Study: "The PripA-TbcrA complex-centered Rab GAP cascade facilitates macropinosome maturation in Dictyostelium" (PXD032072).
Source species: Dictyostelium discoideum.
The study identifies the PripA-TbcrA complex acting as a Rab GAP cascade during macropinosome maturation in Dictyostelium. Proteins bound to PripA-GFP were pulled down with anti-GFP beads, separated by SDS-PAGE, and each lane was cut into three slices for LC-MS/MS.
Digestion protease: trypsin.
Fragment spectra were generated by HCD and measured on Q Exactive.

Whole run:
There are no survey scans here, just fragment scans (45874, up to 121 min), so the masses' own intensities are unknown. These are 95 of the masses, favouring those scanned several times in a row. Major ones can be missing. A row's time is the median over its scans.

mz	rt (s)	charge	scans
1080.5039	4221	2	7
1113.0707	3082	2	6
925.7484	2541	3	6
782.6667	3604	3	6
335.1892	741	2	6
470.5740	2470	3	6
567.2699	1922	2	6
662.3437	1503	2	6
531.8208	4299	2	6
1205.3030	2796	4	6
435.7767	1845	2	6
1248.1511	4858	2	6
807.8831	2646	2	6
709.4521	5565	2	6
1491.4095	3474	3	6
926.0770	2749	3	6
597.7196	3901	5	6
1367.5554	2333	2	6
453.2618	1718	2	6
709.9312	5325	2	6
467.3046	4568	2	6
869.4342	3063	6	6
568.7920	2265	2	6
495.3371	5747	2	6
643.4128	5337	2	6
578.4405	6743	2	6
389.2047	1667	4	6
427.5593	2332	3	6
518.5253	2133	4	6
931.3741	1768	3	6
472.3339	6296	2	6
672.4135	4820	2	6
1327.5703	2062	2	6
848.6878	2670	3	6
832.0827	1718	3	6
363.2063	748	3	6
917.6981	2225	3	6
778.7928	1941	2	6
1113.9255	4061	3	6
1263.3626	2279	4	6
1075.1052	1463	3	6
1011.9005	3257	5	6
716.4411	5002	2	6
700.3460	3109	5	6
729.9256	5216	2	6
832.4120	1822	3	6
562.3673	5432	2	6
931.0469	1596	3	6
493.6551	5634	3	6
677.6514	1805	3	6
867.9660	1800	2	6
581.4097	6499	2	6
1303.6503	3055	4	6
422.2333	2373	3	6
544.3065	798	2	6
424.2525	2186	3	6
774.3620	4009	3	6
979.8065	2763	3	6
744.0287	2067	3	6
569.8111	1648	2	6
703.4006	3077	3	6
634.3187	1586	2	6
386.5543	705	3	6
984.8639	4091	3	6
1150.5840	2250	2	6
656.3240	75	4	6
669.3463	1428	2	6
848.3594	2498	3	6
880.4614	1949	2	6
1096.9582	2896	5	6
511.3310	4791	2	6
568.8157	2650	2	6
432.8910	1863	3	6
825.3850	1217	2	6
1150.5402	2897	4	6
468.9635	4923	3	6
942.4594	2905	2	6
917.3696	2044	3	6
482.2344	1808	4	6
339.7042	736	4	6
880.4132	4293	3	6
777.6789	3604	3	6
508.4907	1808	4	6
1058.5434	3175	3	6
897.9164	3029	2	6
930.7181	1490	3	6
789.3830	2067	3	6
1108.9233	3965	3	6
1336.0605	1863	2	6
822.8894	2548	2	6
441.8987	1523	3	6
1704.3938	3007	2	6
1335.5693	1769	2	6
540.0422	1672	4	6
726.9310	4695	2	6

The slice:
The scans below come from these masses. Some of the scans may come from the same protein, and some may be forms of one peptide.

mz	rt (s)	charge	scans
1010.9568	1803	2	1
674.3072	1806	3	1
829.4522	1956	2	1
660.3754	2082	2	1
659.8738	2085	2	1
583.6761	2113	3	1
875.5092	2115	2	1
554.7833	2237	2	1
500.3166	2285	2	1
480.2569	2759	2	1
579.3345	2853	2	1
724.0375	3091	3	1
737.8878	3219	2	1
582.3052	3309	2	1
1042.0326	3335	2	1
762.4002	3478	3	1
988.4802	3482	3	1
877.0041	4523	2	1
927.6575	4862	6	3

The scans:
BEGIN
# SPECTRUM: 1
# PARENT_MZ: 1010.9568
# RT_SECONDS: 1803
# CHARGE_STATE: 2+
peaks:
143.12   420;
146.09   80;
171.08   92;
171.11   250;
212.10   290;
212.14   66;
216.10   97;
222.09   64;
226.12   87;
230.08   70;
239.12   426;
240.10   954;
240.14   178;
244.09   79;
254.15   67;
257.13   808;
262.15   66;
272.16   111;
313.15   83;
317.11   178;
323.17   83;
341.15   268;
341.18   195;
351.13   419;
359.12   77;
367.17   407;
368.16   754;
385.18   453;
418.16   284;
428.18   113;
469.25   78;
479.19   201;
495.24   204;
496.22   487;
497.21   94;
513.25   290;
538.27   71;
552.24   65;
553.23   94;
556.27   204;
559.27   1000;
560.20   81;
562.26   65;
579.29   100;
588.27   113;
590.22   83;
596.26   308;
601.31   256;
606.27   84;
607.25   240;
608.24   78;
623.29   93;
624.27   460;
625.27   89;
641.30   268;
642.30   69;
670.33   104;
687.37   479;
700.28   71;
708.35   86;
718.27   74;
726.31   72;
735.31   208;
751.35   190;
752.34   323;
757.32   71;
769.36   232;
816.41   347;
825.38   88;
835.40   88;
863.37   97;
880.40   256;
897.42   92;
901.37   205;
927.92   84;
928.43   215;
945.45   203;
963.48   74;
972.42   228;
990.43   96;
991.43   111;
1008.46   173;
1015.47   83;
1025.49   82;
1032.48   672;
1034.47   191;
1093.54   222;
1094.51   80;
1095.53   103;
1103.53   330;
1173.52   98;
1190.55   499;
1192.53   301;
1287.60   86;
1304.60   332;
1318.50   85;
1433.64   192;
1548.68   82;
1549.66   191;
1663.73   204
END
Peptide: GITSNDENSASEEKPNESL
Confidence in the match: firm, 99%
Could also be: none found
From: Mei2-like C-terminal RNA recognition motif domain-containing protein (DDB_G0279255, Q54X23)
Marked peaks:
143.12: a2
171.11: b2
254.15: b3-H2O
272.16: b3
317.11: internal-SND
341.15: internal-PNE
341.18: b4-H2O
359.12: internal-NDE
418.16: internal-TSND
428.18: internal-PNES
559.27: y5
588.27: b6
687.37: y6
700.28: b7-NH3
816.41: y7
928.43: y8-NH3
945.45: y8
1015.47: y9-NH3
1032.48: y9
1103.53: y10
1173.52: y11-NH3
1190.55: y11
1304.60: y12
1433.64: y13
1548.68: y14

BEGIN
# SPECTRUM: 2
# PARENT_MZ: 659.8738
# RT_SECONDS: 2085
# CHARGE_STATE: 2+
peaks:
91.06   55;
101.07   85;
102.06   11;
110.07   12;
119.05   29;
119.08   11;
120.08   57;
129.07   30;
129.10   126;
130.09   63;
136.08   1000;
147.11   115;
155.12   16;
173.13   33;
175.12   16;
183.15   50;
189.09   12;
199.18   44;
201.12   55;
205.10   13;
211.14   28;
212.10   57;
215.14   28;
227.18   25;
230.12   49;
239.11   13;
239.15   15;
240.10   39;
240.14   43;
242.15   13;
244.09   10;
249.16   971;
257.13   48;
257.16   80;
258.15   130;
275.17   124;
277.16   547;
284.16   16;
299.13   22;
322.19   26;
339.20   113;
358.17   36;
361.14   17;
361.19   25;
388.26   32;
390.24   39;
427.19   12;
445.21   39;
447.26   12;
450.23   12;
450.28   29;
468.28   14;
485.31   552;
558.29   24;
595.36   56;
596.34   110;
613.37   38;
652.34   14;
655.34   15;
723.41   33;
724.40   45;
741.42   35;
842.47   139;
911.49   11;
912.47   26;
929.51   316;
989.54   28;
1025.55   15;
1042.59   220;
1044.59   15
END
Peptide: YLLSTQQPIQK
Confidence in the match: firm, 99%
Could also be: none found
From: Mei2-like C-terminal RNA recognition motif domain-containing protein (DDB_G0279255, Q54X23)
Marked peaks:
101.07: imm(Q)
129.10: y1-H2O
130.09: y1-NH3
136.08: imm(Y)
147.11: y1
173.13: internal-LS-CO
183.15: internal-PI-CO
189.09: internal-ST
199.18: internal-LL-CO
201.12: internal-LS
211.14: internal-PI
212.10: internal-TQ-H2O
227.18: internal-LL
230.12: internal-TQ
242.15: internal-IQ
249.16: a2
257.13: internal-QQ
257.16: y2-H2O
258.15: y2-NH3
275.17: y2
277.16: b2
339.20: internal-QPI
358.17: internal-TQQ
388.26: y3
390.24: b3
445.21: internal-STQQ
468.28: y4-NH3
485.31: y4
596.34: y5-NH3
613.37: y5
724.40: y6-NH3
741.42: y6
842.47: y7
912.47: y8-NH3
929.51: y8
1042.59: y9

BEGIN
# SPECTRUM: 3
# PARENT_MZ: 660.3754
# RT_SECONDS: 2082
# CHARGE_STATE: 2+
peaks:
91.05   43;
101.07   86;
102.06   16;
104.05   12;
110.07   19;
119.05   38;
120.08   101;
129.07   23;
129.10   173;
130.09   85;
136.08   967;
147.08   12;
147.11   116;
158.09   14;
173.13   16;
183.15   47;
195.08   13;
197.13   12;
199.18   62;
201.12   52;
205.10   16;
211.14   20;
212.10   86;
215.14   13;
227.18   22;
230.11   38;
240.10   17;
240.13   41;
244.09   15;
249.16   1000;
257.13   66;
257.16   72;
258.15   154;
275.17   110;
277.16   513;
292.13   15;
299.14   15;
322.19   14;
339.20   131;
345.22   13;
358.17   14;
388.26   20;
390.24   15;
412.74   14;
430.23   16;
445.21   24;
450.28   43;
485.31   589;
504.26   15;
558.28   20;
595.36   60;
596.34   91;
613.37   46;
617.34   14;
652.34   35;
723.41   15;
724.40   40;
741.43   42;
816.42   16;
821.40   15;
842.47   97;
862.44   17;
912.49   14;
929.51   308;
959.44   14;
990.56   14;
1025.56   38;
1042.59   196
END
Peptide: YLLSTQQPIQK picked at isotope +1
Confidence in the match: firm, 99%
Could also be: none found
From: Mei2-like C-terminal RNA recognition motif domain-containing protein (DDB_G0279255, Q54X23)
Marked peaks:
101.07: imm(Q)
129.10: y1-H2O
130.09: y1-NH3
136.08: imm(Y)
147.11: y1
173.13: internal-LS-CO
183.15: internal-PI-CO
199.18: internal-LL-CO
201.12: internal-LS
211.14: internal-PI
212.10: internal-TQ-H2O
227.18: internal-LL
230.11: internal-TQ
249.16: a2
257.13: internal-QQ
257.16: y2-H2O
258.15: y2-NH3
275.17: y2
277.16: b2
339.20: internal-QPI
358.17: internal-TQQ
388.26: y3
390.24: b3
412.74: y7-H2O^2+
430.23: internal-LSTQ
445.21: internal-STQQ
485.31: y4
596.34: y5-NH3
613.37: y5
724.40: y6-NH3
741.43: y6
842.47: y7
929.51: y8
1025.56: y9-NH3
1042.59: y9

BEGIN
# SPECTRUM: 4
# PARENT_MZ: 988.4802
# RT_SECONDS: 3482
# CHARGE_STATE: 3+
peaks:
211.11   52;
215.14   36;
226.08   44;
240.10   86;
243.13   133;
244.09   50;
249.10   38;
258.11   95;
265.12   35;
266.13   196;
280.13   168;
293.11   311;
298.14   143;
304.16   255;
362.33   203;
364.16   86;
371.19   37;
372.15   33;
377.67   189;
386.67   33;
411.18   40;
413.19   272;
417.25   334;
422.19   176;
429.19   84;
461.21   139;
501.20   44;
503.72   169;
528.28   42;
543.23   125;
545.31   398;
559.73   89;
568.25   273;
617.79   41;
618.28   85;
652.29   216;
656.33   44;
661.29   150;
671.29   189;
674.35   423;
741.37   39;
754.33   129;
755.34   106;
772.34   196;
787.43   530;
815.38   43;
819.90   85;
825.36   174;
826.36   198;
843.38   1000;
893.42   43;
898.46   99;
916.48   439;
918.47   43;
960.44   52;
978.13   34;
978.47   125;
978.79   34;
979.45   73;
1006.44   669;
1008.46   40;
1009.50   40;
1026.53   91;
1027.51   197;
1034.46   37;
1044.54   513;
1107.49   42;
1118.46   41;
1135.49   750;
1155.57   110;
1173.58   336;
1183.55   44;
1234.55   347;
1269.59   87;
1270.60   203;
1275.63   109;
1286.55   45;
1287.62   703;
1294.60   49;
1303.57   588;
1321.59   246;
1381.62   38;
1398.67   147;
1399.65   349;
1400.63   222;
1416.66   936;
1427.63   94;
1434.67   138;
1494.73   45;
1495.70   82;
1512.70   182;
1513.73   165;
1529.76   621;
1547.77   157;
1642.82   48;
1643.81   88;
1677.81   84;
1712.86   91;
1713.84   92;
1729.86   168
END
Peptide: HQYNQTAYEVSILENEQELEQLER
Confidence in the match: firm, 99%
Could also be: none found
From: Mei2-like C-terminal RNA recognition motif domain-containing protein (DDB_G0279255, Q54X23)
Marked peaks:
215.14: internal-LE-CO
226.08: internal-EN-H2O
240.10: internal-EQ-H2O
243.13: internal-LE
244.09: internal-EN
249.10: b2-NH3
258.11: internal-EQ
265.12: internal-YE-CO
266.13: b2
293.11: internal-YE
304.16: y2
371.19: internal-QEL
372.15: internal-NEQ
377.67: b6-H2O^2+
386.67: b6^2+
411.18: b3-H2O
413.19: b7-H2O^2+
417.25: y3
422.19: b7^2+
429.19: b3
501.20: internal-ENEQ
503.72: b8^2+
528.28: y4-NH3
543.23: b4
545.31: y4
559.73: b9-NH3^2+
568.25: b9^2+
652.29: b11-H2O^2+
656.33: y5-H2O
661.29: b11^2+
671.29: b5
674.35: y5
754.33: b6-H2O
772.34: b6
787.43: y6
815.38: a7
825.36: b7-H2O
843.38: b7
898.46: y7-H2O
916.48: y7
960.44: b16^2+
1006.44: b8
1026.53: y8-H2O
1027.51: y8-NH3
1044.54: y8
1107.49: a9
1118.46: b9-NH3
1135.49: b9
1155.57: y9-H2O
1173.58: y9
1234.55: b10
1270.60: y10-NH3
1287.62: y10
1303.57: b11-H2O
1321.59: b11
1399.65: y11-NH3
1416.66: y11
1434.67: b12
1512.70: y12-NH3
1529.76: y12
1547.77: b13
1642.82: y13
1643.81: y13 M+1
1729.86: y14

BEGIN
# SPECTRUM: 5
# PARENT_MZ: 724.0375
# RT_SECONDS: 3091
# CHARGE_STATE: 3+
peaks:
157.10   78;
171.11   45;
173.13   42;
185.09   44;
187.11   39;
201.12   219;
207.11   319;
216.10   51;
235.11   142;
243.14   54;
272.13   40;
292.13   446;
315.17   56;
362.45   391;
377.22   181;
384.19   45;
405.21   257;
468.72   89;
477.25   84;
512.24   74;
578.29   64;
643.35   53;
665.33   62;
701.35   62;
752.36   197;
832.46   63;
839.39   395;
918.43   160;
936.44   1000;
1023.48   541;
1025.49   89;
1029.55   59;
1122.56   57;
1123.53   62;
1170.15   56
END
Peptide: SFGIIGSGLSQVSPSSSTSTNR picked at isotope +1
Confidence in the match: firm, 99%
Could also be: none found
From: Mei2-like C-terminal RNA recognition motif domain-containing protein (DDB_G0279255, Q54X23)
Marked peaks:
157.10: internal-SP-CO
171.11: internal-GI
173.13: internal-LS-CO
185.09: internal-SP
187.11: internal-VS
201.12: internal-LS
207.11: a2
216.10: internal-SQ
235.11: b2
272.13: internal-SPS
292.13: b3
315.17: internal-SQV
377.22: a4
405.21: b4
468.72: y9^2+
477.25: y4
512.24: y10^2+
578.29: y5
665.33: y6
701.35: b8-H2O
752.36: y7
832.46: b9
839.39: y8
918.43: y9-H2O
936.44: y9
1023.48: y10
1029.55: b11-H2O
1122.56: y11

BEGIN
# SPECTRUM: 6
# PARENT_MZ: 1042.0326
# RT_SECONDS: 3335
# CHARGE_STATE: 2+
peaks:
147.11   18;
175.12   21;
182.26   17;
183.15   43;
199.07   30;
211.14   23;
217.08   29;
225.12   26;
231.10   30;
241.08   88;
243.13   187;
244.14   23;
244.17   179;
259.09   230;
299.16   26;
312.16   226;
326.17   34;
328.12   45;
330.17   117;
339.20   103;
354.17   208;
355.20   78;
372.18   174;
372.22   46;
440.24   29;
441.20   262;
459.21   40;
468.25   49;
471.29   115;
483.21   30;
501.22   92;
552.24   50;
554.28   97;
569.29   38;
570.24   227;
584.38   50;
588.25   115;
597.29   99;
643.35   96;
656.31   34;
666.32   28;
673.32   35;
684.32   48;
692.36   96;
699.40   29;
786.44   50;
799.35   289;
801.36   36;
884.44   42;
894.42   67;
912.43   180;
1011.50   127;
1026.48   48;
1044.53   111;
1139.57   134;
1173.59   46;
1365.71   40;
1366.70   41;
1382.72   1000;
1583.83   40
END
Peptide: EELESIPLQEESDIVQPK
Confidence in the match: firm, 99%
Could also be: none found
From: Mei2-like C-terminal RNA recognition motif domain-containing protein (DDB_G0279255, Q54X23)
Marked peaks:
147.11: y1
183.15: internal-IP-CO
199.07: internal-ES-H2O
211.14: internal-IP
217.08: internal-ES
225.12: internal-EL-H2O
231.10: a2
241.08: b2-H2O
243.13: internal-EL
244.17: y2
259.09: b2
312.16: internal-LES-H2O
330.17: internal-LES
339.20: internal-PLQ
354.17: b3-H2O
355.20: y3-NH3
372.18: b3
372.22: y3
468.25: internal-PLQE
471.29: y4
483.21: b4-H2O
501.22: b4
570.24: b5-H2O
584.38: y5
588.25: b5
597.29: internal-PLQEE
684.32: internal-PLQEES
699.40: y6
786.44: y7
1044.53: y9
1365.71: y12-NH3
1382.72: y12

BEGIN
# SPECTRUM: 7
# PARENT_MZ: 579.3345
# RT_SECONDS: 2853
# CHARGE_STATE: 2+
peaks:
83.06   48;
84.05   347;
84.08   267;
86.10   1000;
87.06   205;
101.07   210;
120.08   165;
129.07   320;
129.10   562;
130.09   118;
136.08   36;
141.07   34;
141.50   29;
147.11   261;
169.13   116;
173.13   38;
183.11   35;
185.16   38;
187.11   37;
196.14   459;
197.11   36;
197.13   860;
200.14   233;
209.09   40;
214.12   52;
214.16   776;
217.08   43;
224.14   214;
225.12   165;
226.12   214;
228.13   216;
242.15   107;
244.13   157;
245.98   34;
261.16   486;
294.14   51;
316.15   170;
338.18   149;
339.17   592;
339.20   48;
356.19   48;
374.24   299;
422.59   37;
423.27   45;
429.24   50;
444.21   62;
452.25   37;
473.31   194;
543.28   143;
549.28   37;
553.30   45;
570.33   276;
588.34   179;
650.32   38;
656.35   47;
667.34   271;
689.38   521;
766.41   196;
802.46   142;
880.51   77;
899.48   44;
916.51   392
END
Peptide: QINLTDVLNK
Confidence in the match: firm, 99%
Could also be: none found
From: Mei2-like C-terminal RNA recognition motif domain-containing protein (DDB_G0279255, Q54X23)
Marked peaks:
84.05: imm(Q-NH3)
84.08: imm(K-NH3)
86.10: imm(L/I)
87.06: imm(N)
101.07: a1
129.10: y1-H2O
130.09: y1-NH3
147.11: y1
200.14: internal-IN-CO
214.16: a2
217.08: internal-TD
224.14: b2-H2O
225.12: b2-NH3
228.13: internal-IN
242.15: b2
244.13: y2-NH3
261.16: y2
316.15: internal-TDV
338.18: b3-H2O
339.17: b3-NH3
356.19: b3
374.24: y3
429.24: internal-LTDV
444.21: internal-NLTD
452.25: b4-NH3
473.31: y4
553.30: b5-NH3
570.33: b5
588.34: y5
667.34: b6-H2O
689.38: y6
766.41: b7-H2O
802.46: y7
899.48: y8-NH3
916.51: y8

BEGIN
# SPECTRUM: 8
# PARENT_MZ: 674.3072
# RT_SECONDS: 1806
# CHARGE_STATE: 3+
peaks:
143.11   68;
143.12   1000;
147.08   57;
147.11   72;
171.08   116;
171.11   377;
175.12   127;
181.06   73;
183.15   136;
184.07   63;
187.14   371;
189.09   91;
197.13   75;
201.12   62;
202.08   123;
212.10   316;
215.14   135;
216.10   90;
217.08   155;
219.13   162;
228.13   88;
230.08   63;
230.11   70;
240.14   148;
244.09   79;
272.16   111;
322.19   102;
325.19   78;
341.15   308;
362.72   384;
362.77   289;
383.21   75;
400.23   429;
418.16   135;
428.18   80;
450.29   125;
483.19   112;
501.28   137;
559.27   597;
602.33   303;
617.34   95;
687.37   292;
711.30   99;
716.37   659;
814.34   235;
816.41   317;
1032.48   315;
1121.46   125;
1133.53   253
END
The same neutral mass as scan 1, at another charge and at about the same time. Shared peaks include scan 1's b2, b3, y5, y6, y7 and y9.
Peptide: GITSNDENSASEEKPNESL
Confidence in the match: good, 90%
Could also be: none found
From: Mei2-like C-terminal RNA recognition motif domain-containing protein (DDB_G0279255, Q54X23)
Marked peaks:
143.12: a2
171.11: b2
201.12: y2-H2O
219.13: y2
272.16: b3
341.15: internal-PNE
418.16: internal-TSND
428.18: internal-PNES
559.27: y5
687.37: y6
816.41: y7
1032.48: y9

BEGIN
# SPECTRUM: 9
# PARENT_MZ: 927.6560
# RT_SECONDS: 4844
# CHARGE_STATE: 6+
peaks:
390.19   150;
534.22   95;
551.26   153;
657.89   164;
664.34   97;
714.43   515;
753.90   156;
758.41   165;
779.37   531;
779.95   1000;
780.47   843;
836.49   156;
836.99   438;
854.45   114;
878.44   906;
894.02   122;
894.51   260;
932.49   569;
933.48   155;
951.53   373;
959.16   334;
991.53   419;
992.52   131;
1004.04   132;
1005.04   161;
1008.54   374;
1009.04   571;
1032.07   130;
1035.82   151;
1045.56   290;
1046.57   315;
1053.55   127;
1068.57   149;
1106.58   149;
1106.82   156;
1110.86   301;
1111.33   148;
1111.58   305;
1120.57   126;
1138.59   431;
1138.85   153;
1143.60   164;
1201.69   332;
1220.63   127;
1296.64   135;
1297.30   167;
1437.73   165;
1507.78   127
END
Peptide: unassigned

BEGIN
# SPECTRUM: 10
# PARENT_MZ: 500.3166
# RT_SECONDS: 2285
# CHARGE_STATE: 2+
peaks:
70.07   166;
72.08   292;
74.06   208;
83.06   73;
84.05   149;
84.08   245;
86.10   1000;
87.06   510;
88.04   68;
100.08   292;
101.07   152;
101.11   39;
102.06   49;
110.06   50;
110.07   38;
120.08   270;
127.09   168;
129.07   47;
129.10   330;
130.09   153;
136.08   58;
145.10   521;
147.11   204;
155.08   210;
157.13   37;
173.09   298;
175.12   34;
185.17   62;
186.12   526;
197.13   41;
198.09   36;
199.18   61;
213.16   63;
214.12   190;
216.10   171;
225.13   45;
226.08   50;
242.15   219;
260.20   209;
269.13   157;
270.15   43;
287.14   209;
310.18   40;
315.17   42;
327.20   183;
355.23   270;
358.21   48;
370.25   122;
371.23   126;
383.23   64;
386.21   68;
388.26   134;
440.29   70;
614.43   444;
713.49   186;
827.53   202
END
Peptide: ATNVILQLK
Confidence in the match: firm, 99%
Could also be: none found
From: Mei2-like C-terminal RNA recognition motif domain-containing protein (DDB_G0279255, Q54X23)
Marked peaks:
72.08: imm(V)
74.06: imm(T)
84.05: imm(Q-NH3)
84.08: imm(K-NH3)
86.10: imm(L/I)
87.06: imm(N)
101.07: imm(Q)
101.11: imm(K)
129.10: y1-H2O
130.09: y1-NH3
145.10: a2
147.11: y1
155.08: b2-H2O
173.09: b2
185.17: internal-VI-CO
186.12: internal-NV-CO
198.09: internal-TN-H2O
213.16: internal-VI
214.12: internal-NV
216.10: internal-TN
242.15: internal-LQ
260.20: y2
269.13: b3-H2O
287.14: b3
315.17: internal-TNV
327.20: internal-NVI
355.23: internal-ILQ
358.21: a4
370.25: y3-H2O
371.23: y3-NH3
386.21: b4
388.26: y3
440.29: internal-NVIL
614.43: y5
713.49: y6

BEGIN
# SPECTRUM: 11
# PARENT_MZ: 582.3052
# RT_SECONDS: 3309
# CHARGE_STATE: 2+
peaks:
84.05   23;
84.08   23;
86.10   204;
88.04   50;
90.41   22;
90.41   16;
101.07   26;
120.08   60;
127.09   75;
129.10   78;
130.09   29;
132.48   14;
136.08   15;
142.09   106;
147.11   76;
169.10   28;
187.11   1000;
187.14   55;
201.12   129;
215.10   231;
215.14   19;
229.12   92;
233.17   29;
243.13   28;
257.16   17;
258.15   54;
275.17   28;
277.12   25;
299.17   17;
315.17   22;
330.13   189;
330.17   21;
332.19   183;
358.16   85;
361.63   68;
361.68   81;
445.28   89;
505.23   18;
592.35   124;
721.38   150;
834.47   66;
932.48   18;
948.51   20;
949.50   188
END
Peptide: DVDLEFLGQK
Confidence in the match: firm, 99%
Could also be: none found
From: Cell division cycle protein 48 (cdcD, P90532)
Marked peaks:
84.05: imm(E-H2O)
84.08: imm(K-NH3)
86.10: imm(L/I)
88.04: a1
101.07: imm(Q)
120.08: imm(F)
129.10: y1-H2O
130.09: y1-NH3
147.11: y1
187.11: a2
201.12: internal-DL-CO
215.10: b2
215.14: internal-LE-CO
229.12: internal-DL
243.13: internal-LE
257.16: y2-H2O
258.15: y2-NH3
275.17: y2
277.12: internal-EF
299.17: internal-LGQ
315.17: y3-NH3
330.13: b3
332.19: y3
358.16: internal-DLE
445.28: y4
505.23: internal-DLEF
592.35: y5
721.38: y6
834.47: y7
932.48: y8-NH3
949.50: y8

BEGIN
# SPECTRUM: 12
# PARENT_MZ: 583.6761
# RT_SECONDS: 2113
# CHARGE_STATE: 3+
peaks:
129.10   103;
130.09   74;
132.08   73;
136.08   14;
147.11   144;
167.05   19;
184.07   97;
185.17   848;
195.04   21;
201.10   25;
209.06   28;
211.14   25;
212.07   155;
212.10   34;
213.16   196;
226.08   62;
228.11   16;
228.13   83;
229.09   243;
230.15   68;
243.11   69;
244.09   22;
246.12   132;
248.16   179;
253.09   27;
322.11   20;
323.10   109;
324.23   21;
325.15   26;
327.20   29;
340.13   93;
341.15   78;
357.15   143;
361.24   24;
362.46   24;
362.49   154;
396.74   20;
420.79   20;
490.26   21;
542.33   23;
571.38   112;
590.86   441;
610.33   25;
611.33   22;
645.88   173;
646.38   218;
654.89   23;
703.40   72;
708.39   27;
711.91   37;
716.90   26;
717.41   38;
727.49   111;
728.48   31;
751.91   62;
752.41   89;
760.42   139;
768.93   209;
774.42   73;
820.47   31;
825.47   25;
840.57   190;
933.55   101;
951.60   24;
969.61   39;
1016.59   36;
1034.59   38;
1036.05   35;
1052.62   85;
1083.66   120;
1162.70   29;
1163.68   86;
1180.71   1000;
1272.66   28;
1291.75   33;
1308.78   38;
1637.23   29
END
Peptide: VINNQPNEIRPLLTK
Confidence in the match: firm, 99%
Could also be: none found
From: Mei2-like C-terminal RNA recognition motif domain-containing protein (DDB_G0279255, Q54X23)
Marked peaks:
129.10: y1-H2O
130.09: y1-NH3
147.11: y1
185.17: a2
201.10: internal-NN-CO
211.14: internal-PL
212.10: internal-PN
213.16: b2
226.08: internal-NE-H2O
228.13: internal-IN
229.09: internal-NN
230.15: y2-H2O
243.11: internal-NQ
244.09: internal-NE
248.16: y2
324.23: internal-PLL
327.20: b3
341.15: internal-PNE
357.15: internal-NNQ
361.24: y3
420.79: y7^2+
542.33: y9^2+
571.38: y5
590.86: y10^2+
610.33: internal-PNEIR
645.88: y11-H2O^2+
646.38: y11-NH3^2+
654.89: y11^2+
703.40: y12-NH3^2+
711.91: y12^2+
727.49: y6
760.42: y13-NH3^2+
768.93: y13^2+
825.47: y14^2+
840.57: y7
951.60: y8-H2O
969.61: y8
1083.66: y9
1162.70: y10-H2O
1163.68: y10-NH3
1180.71: y10
1291.75: y11-NH3
1308.78: y11

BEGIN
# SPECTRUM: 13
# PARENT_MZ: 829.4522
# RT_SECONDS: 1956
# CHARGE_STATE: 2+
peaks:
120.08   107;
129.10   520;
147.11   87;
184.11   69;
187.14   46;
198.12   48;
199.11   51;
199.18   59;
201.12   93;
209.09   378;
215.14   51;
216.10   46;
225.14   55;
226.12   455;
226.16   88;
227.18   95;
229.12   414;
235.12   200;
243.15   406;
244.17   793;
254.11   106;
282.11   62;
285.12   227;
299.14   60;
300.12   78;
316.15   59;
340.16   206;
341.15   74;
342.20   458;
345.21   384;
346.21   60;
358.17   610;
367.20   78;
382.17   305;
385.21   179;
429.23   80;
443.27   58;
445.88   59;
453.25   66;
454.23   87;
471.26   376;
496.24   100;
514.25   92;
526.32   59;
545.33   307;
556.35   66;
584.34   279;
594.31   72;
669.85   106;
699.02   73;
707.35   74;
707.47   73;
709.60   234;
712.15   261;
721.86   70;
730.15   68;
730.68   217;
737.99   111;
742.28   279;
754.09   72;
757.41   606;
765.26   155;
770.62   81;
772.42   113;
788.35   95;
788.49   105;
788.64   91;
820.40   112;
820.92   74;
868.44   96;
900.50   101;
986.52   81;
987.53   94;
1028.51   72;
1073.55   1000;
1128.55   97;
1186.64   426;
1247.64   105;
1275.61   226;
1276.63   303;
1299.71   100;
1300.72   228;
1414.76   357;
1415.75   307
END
Peptide: NKDLISTQPDSITPK picked at isotope +1
Confidence in the match: firm, 99%
Could also be: none found
From: Mei2-like C-terminal RNA recognition motif domain-containing protein (DDB_G0279255, Q54X23)
Marked peaks:
129.10: y1-H2O
147.11: y1
187.14: internal-IT-CO
199.11: internal-TP
199.18: internal-LI-CO
201.12: internal-IS
215.14: internal-IT
225.14: b2-H2O
226.12: b2-NH3
226.16: y2-H2O
227.18: internal-LI
229.12: internal-DL
243.15: b2
244.17: y2
282.11: internal-PDS-H2O
300.12: internal-PDS
316.15: internal-DSI
340.16: b3-H2O
341.15: b3-NH3
342.20: internal-DLI
345.21: y3
358.17: b3
429.23: internal-DLIS
443.27: a4
453.25: b4-H2O
454.23: b4-NH3
471.26: b4
514.25: internal-PDSIT
545.33: y5
556.35: a5
584.34: b5
757.41: y7
772.42: b7
868.44: y8-NH3
986.52: y9
987.53: y9 M+1
1073.55: y10
1186.64: y11
1299.71: y12
1300.72: y12 M+1
1414.76: y13

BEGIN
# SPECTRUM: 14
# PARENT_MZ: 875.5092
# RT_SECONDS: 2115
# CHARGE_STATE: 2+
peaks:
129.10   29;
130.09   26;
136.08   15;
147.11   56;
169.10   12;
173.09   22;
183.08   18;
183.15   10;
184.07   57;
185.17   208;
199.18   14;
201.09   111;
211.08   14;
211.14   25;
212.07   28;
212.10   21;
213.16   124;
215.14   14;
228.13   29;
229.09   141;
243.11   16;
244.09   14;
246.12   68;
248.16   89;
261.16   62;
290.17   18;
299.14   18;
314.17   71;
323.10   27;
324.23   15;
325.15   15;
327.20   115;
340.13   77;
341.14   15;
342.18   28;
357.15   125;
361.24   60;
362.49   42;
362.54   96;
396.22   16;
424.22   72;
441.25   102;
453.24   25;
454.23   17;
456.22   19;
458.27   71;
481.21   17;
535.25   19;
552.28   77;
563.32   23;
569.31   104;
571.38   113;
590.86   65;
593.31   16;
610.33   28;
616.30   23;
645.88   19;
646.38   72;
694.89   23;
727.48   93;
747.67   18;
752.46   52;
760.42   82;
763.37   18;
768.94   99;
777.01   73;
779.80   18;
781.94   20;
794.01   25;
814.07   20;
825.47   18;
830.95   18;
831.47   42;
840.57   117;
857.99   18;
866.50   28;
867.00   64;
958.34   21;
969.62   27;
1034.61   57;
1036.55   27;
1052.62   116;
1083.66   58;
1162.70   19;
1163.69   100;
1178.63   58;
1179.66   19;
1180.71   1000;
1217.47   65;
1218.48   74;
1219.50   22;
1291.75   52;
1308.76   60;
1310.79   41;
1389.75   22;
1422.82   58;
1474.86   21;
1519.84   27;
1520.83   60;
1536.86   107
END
Peptide: VINNQPNEIRPLLTK picked at isotope +1
Confidence in the match: firm, 99%
Could also be: none found
From: Mei2-like C-terminal RNA recognition motif domain-containing protein (DDB_G0279255, Q54X23)
Marked peaks:
129.10: y1-H2O
130.09: y1-NH3
147.11: y1
183.15: internal-PL-CO
185.17: a2
211.14: internal-PL
212.10: internal-PN
213.16: b2
215.14: internal-LT
228.13: internal-IN
229.09: internal-NN
243.11: internal-NQ
244.09: internal-NE
248.16: y2
324.23: internal-PLL
327.20: b3
342.18: internal-INN
357.15: internal-NNQ
361.24: y3
424.22: b4-NH3
441.25: b4
454.23: internal-PNEI
552.28: b5-NH3
569.31: b5
571.38: y5
590.86: y10^2+
610.33: internal-PNEIR
645.88: y11-H2O^2+
646.38: y11-NH3^2+
694.89: b12^2+
727.48: y6
760.42: y13-NH3^2+
763.37: b7-NH3
768.94: y13^2+
825.47: y14^2+
840.57: y7
866.50: precursor-NH3^2+
867.00: precursor-NH3^2+ M+1
969.62: y8
1083.66: y9
1162.70: y10-H2O
1163.69: y10-NH3
1178.63: b10
1180.71: y10
1291.75: y11-NH3
1308.76: y11
1422.82: y12
1519.84: y13-NH3
1520.83: y13-NH3 M+1
1536.86: y13

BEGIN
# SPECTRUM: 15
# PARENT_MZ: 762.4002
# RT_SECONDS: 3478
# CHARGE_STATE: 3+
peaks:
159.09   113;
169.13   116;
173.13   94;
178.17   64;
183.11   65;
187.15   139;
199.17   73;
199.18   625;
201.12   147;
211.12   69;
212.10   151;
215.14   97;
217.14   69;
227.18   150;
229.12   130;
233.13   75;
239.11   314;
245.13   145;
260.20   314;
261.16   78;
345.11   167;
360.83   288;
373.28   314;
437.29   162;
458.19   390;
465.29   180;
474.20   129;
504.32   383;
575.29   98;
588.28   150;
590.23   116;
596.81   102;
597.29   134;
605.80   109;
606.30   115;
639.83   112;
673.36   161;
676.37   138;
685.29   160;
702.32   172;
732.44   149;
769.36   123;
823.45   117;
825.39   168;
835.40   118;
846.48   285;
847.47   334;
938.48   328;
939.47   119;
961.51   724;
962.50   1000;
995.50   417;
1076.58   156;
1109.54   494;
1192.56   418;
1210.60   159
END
Peptide: unknown

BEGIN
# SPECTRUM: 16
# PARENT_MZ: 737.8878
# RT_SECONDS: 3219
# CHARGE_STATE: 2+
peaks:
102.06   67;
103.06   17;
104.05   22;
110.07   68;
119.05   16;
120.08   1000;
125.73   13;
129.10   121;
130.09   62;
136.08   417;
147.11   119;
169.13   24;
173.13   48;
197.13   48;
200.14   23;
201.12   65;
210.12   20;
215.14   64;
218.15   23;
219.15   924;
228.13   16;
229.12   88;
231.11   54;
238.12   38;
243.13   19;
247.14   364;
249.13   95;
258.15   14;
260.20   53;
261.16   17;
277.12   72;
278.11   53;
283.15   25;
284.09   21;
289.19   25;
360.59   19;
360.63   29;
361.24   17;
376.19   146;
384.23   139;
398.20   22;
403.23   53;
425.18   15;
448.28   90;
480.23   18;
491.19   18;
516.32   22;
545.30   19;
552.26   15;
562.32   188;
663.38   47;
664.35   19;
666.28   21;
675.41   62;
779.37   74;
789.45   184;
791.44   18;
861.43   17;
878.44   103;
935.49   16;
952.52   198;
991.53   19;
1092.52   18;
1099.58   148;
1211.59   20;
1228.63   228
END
Peptide: FVEFYNINSTLK
Confidence in the match: firm, 99%
Could also be: none found
From: Mei2-like C-terminal RNA recognition motif domain-containing protein (DDB_G0279255, Q54X23)
Marked peaks:
102.06: imm(E)
120.08: imm(F)
129.10: y1-H2O
130.09: y1-NH3
136.08: imm(Y)
147.11: y1
197.13: internal-TL-H2O
200.14: internal-NI-CO
201.12: internal-VE-CO
215.14: internal-TL
219.15: a2
228.13: internal-NI
229.12: internal-VE
247.14: b2
249.13: internal-EF-CO
260.20: y2
277.12: internal-EF
278.11: internal-YN
361.24: y3
376.19: b3
425.18: internal-FYN
448.28: y4
545.30: y5-NH3
562.32: y5
664.35: y11^2+
675.41: y6
789.45: y7
935.49: y8-NH3
952.52: y8
1099.58: y9
1211.59: y10-NH3
1228.63: y10

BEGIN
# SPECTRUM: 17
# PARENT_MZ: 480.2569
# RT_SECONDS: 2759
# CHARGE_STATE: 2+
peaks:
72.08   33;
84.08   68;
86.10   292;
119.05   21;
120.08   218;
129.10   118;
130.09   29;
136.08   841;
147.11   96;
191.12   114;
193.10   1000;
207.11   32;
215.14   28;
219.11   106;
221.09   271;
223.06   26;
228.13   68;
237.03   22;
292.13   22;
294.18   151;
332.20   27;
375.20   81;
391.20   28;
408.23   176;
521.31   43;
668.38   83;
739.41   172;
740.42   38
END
Peptide: GYAFINFK
Confidence in the match: firm, 99%
Could also be: none found
From: Mei2-like C-terminal RNA recognition motif domain-containing protein (DDB_G0279255, Q54X23)
Marked peaks:
84.08: imm(K-NH3)
86.10: imm(L/I)
120.08: imm(F)
129.10: y1-H2O
130.09: y1-NH3
136.08: imm(Y)
147.11: y1
191.12: internal-AF-CO
193.10: a2
219.11: internal-AF
221.09: b2
228.13: internal-IN
292.13: b3
294.18: y2
332.20: internal-AFI
375.20: internal-FIN
391.20: y3-NH3
408.23: y3
521.31: y4
668.38: y5
739.41: y6

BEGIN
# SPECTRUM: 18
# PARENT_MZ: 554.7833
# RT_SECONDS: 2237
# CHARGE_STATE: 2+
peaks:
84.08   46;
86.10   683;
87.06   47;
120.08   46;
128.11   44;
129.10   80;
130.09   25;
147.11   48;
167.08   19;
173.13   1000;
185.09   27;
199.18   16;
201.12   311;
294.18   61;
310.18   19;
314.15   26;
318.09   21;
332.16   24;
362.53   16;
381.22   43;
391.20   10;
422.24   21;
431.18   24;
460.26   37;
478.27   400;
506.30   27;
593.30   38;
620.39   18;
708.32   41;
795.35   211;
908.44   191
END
Peptide: SIISDDPSFK
Confidence in the match: firm, 99%
Could also be: none found
From: Mei2-like C-terminal RNA recognition motif domain-containing protein (DDB_G0279255, Q54X23)
Marked peaks:
84.08: imm(K-NH3)
86.10: imm(L/I)
120.08: imm(F)
129.10: y1-H2O
130.09: y1-NH3
147.11: y1
167.08: internal-PS-H2O
173.13: a2
185.09: internal-PS
201.12: b2
294.18: y2
314.15: internal-PSF-H2O
318.09: internal-SDD
332.16: internal-PSF
381.22: y3
431.18: internal-ISDD
460.26: y4-H2O
478.27: y4
593.30: y5
708.32: y6
795.35: y7
908.44: y8

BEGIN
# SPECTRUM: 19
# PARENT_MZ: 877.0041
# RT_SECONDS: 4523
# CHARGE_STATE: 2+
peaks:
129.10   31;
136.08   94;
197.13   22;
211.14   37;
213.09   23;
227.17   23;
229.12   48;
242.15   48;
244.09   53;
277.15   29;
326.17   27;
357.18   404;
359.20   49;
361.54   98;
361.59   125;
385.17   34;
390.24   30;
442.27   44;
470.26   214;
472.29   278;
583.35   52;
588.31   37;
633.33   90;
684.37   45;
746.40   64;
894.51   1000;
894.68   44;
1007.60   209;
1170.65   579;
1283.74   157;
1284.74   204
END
Peptide: LDQLIYIPLPDLPSR
Confidence in the match: firm, 99%
Could also be: none found
From: Cell division cycle protein 48 (cdcD, P90532)
Marked peaks:
136.08: imm(Y)
211.14: internal-IP
213.09: internal-PD
227.17: internal-LI
229.12: b2
242.15: internal-QL
244.09: internal-DQ
277.15: internal-IY
326.17: internal-LPD
357.18: b3
359.20: y3
390.24: internal-LIY
442.27: a4
470.26: b4
472.29: y4
583.35: b5
684.37: y6
746.40: b6
894.51: y8
1007.60: y9
1170.65: y10
1283.74: y11
1284.74: y11 M+1

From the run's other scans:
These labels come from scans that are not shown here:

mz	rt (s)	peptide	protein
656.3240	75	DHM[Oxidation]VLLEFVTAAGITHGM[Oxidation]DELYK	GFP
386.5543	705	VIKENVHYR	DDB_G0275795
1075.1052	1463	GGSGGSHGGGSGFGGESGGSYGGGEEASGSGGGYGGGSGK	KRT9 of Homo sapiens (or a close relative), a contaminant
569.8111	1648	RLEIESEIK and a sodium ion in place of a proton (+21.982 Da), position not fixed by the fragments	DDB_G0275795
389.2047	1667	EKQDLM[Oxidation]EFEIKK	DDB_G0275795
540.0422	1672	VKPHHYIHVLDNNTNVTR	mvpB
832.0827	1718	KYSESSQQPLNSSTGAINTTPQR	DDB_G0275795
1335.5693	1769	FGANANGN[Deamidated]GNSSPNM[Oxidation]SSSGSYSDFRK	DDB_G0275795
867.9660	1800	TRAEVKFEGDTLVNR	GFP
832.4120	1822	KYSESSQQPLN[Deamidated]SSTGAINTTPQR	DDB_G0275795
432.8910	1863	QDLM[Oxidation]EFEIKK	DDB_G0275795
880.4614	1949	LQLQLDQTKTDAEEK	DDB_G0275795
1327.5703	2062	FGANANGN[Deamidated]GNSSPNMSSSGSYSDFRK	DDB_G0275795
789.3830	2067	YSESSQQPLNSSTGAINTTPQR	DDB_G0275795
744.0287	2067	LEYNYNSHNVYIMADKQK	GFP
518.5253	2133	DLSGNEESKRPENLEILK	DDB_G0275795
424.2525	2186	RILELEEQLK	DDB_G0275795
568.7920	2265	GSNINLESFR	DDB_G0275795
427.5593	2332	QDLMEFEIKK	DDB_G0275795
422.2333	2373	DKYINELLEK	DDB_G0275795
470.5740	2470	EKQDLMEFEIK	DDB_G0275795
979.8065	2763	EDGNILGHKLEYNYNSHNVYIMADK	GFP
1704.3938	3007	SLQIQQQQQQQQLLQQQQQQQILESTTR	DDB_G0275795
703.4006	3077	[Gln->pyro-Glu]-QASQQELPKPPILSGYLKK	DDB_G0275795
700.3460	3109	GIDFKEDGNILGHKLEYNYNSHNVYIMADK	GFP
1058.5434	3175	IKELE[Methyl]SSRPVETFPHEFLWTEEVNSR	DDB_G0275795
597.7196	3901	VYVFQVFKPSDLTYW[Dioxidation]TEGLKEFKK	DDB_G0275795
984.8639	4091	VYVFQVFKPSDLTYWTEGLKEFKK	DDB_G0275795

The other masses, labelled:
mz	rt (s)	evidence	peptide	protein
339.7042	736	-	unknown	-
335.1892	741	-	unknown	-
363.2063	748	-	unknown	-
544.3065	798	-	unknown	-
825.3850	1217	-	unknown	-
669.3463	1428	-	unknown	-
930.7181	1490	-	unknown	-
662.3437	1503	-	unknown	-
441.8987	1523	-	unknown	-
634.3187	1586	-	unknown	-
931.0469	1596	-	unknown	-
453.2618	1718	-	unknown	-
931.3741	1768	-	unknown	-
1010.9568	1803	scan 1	GITSNDENSASEEKPNESL	Mei2-like C-terminal RNA recognition motif domain-containing protein (Q54X23)
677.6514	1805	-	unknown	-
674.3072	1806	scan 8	GITSNDENSASEEKPNESL	Mei2-like C-terminal RNA recognition motif domain-containing protein (Q54X23)
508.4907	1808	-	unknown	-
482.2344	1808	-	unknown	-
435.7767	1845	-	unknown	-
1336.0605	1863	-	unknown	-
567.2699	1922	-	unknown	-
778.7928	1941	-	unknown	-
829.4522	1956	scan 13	NKDLISTQPDSITPK picked at isotope +1	Mei2-like C-terminal RNA recognition motif domain-containing protein (Q54X23)
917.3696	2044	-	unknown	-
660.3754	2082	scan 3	YLLSTQQPIQK picked at isotope +1	Mei2-like C-terminal RNA recognition motif domain-containing protein (Q54X23)
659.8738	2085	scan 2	YLLSTQQPIQK	Mei2-like C-terminal RNA recognition motif domain-containing protein (Q54X23)
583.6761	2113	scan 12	VINNQPNEIRPLLTK	Mei2-like C-terminal RNA recognition motif domain-containing protein (Q54X23)
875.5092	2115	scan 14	VINNQPNEIRPLLTK picked at isotope +1	Mei2-like C-terminal RNA recognition motif domain-containing protein (Q54X23)
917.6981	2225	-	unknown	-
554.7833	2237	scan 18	SIISDDPSFK	Mei2-like C-terminal RNA recognition motif domain-containing protein (Q54X23)
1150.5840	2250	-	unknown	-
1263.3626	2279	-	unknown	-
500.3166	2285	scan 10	ATNVILQLK	Mei2-like C-terminal RNA recognition motif domain-containing protein (Q54X23)
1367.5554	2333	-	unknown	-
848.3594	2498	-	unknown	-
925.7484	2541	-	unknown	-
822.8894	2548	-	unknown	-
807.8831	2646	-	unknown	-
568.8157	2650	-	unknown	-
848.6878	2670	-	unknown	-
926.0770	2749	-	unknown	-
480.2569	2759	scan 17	GYAFINFK	Mei2-like C-terminal RNA recognition motif domain-containing protein (Q54X23)
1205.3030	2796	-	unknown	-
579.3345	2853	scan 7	QINLTDVLNK	Mei2-like C-terminal RNA recognition motif domain-containing protein (Q54X23)
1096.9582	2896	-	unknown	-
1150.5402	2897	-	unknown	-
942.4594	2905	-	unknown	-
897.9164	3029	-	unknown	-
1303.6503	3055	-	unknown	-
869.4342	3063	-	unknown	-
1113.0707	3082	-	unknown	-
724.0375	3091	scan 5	SFGIIGSGLSQVSPSSSTSTNR picked at isotope +1	Mei2-like C-terminal RNA recognition motif domain-containing protein (Q54X23)
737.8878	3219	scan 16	FVEFYNINSTLK	Mei2-like C-terminal RNA recognition motif domain-containing protein (Q54X23)
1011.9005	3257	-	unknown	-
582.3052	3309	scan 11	DVDLEFLGQK	cdcD
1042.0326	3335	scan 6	EELESIPLQEESDIVQPK	Mei2-like C-terminal RNA recognition motif domain-containing protein (Q54X23)
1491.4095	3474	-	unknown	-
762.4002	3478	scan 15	unknown	-
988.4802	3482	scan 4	HQYNQTAYEVSILENEQELEQLER	Mei2-like C-terminal RNA recognition motif domain-containing protein (Q54X23)
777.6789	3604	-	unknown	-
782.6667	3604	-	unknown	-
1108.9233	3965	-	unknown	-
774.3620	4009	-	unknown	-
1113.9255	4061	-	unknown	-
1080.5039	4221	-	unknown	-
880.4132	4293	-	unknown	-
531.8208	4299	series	probably an ethoxylated polymer, one of a series 44.026 Da apart in neutral mass	-
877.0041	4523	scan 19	LDQLIYIPLPDLPSR	cdcD
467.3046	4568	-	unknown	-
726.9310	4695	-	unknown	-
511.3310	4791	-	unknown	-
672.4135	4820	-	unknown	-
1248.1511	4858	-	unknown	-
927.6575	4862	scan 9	unknown	-
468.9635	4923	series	probably an ethoxylated polymer, one of a series 44.026 Da apart in neutral mass	-
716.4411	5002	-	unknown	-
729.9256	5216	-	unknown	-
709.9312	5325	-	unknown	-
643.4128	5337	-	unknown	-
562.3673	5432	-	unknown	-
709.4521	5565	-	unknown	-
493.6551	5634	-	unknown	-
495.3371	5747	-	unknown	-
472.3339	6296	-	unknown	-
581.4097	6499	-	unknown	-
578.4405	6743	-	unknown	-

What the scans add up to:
- Scans 1, 2, 3, 4, 5, 6, 7, 8, 10, 12, 13, 14, 16, 17 and 18: 12 peptides of Mei2-like C-terminal RNA recognition motif domain-containing protein (DDB_G0279255, Q54X23). These scans cover residues 29-50, 656-693, 827-841, 850-869, 1034-1045, 1224-1238, 1472-1495, 1618-1625 and 1680-1698 of its 1698 residues.
- Scans 11 and 19: 2 peptides of Cell division cycle protein 48 (cdcD, P90532). These scans cover residues 637-651 and 667-676 of its 793 residues.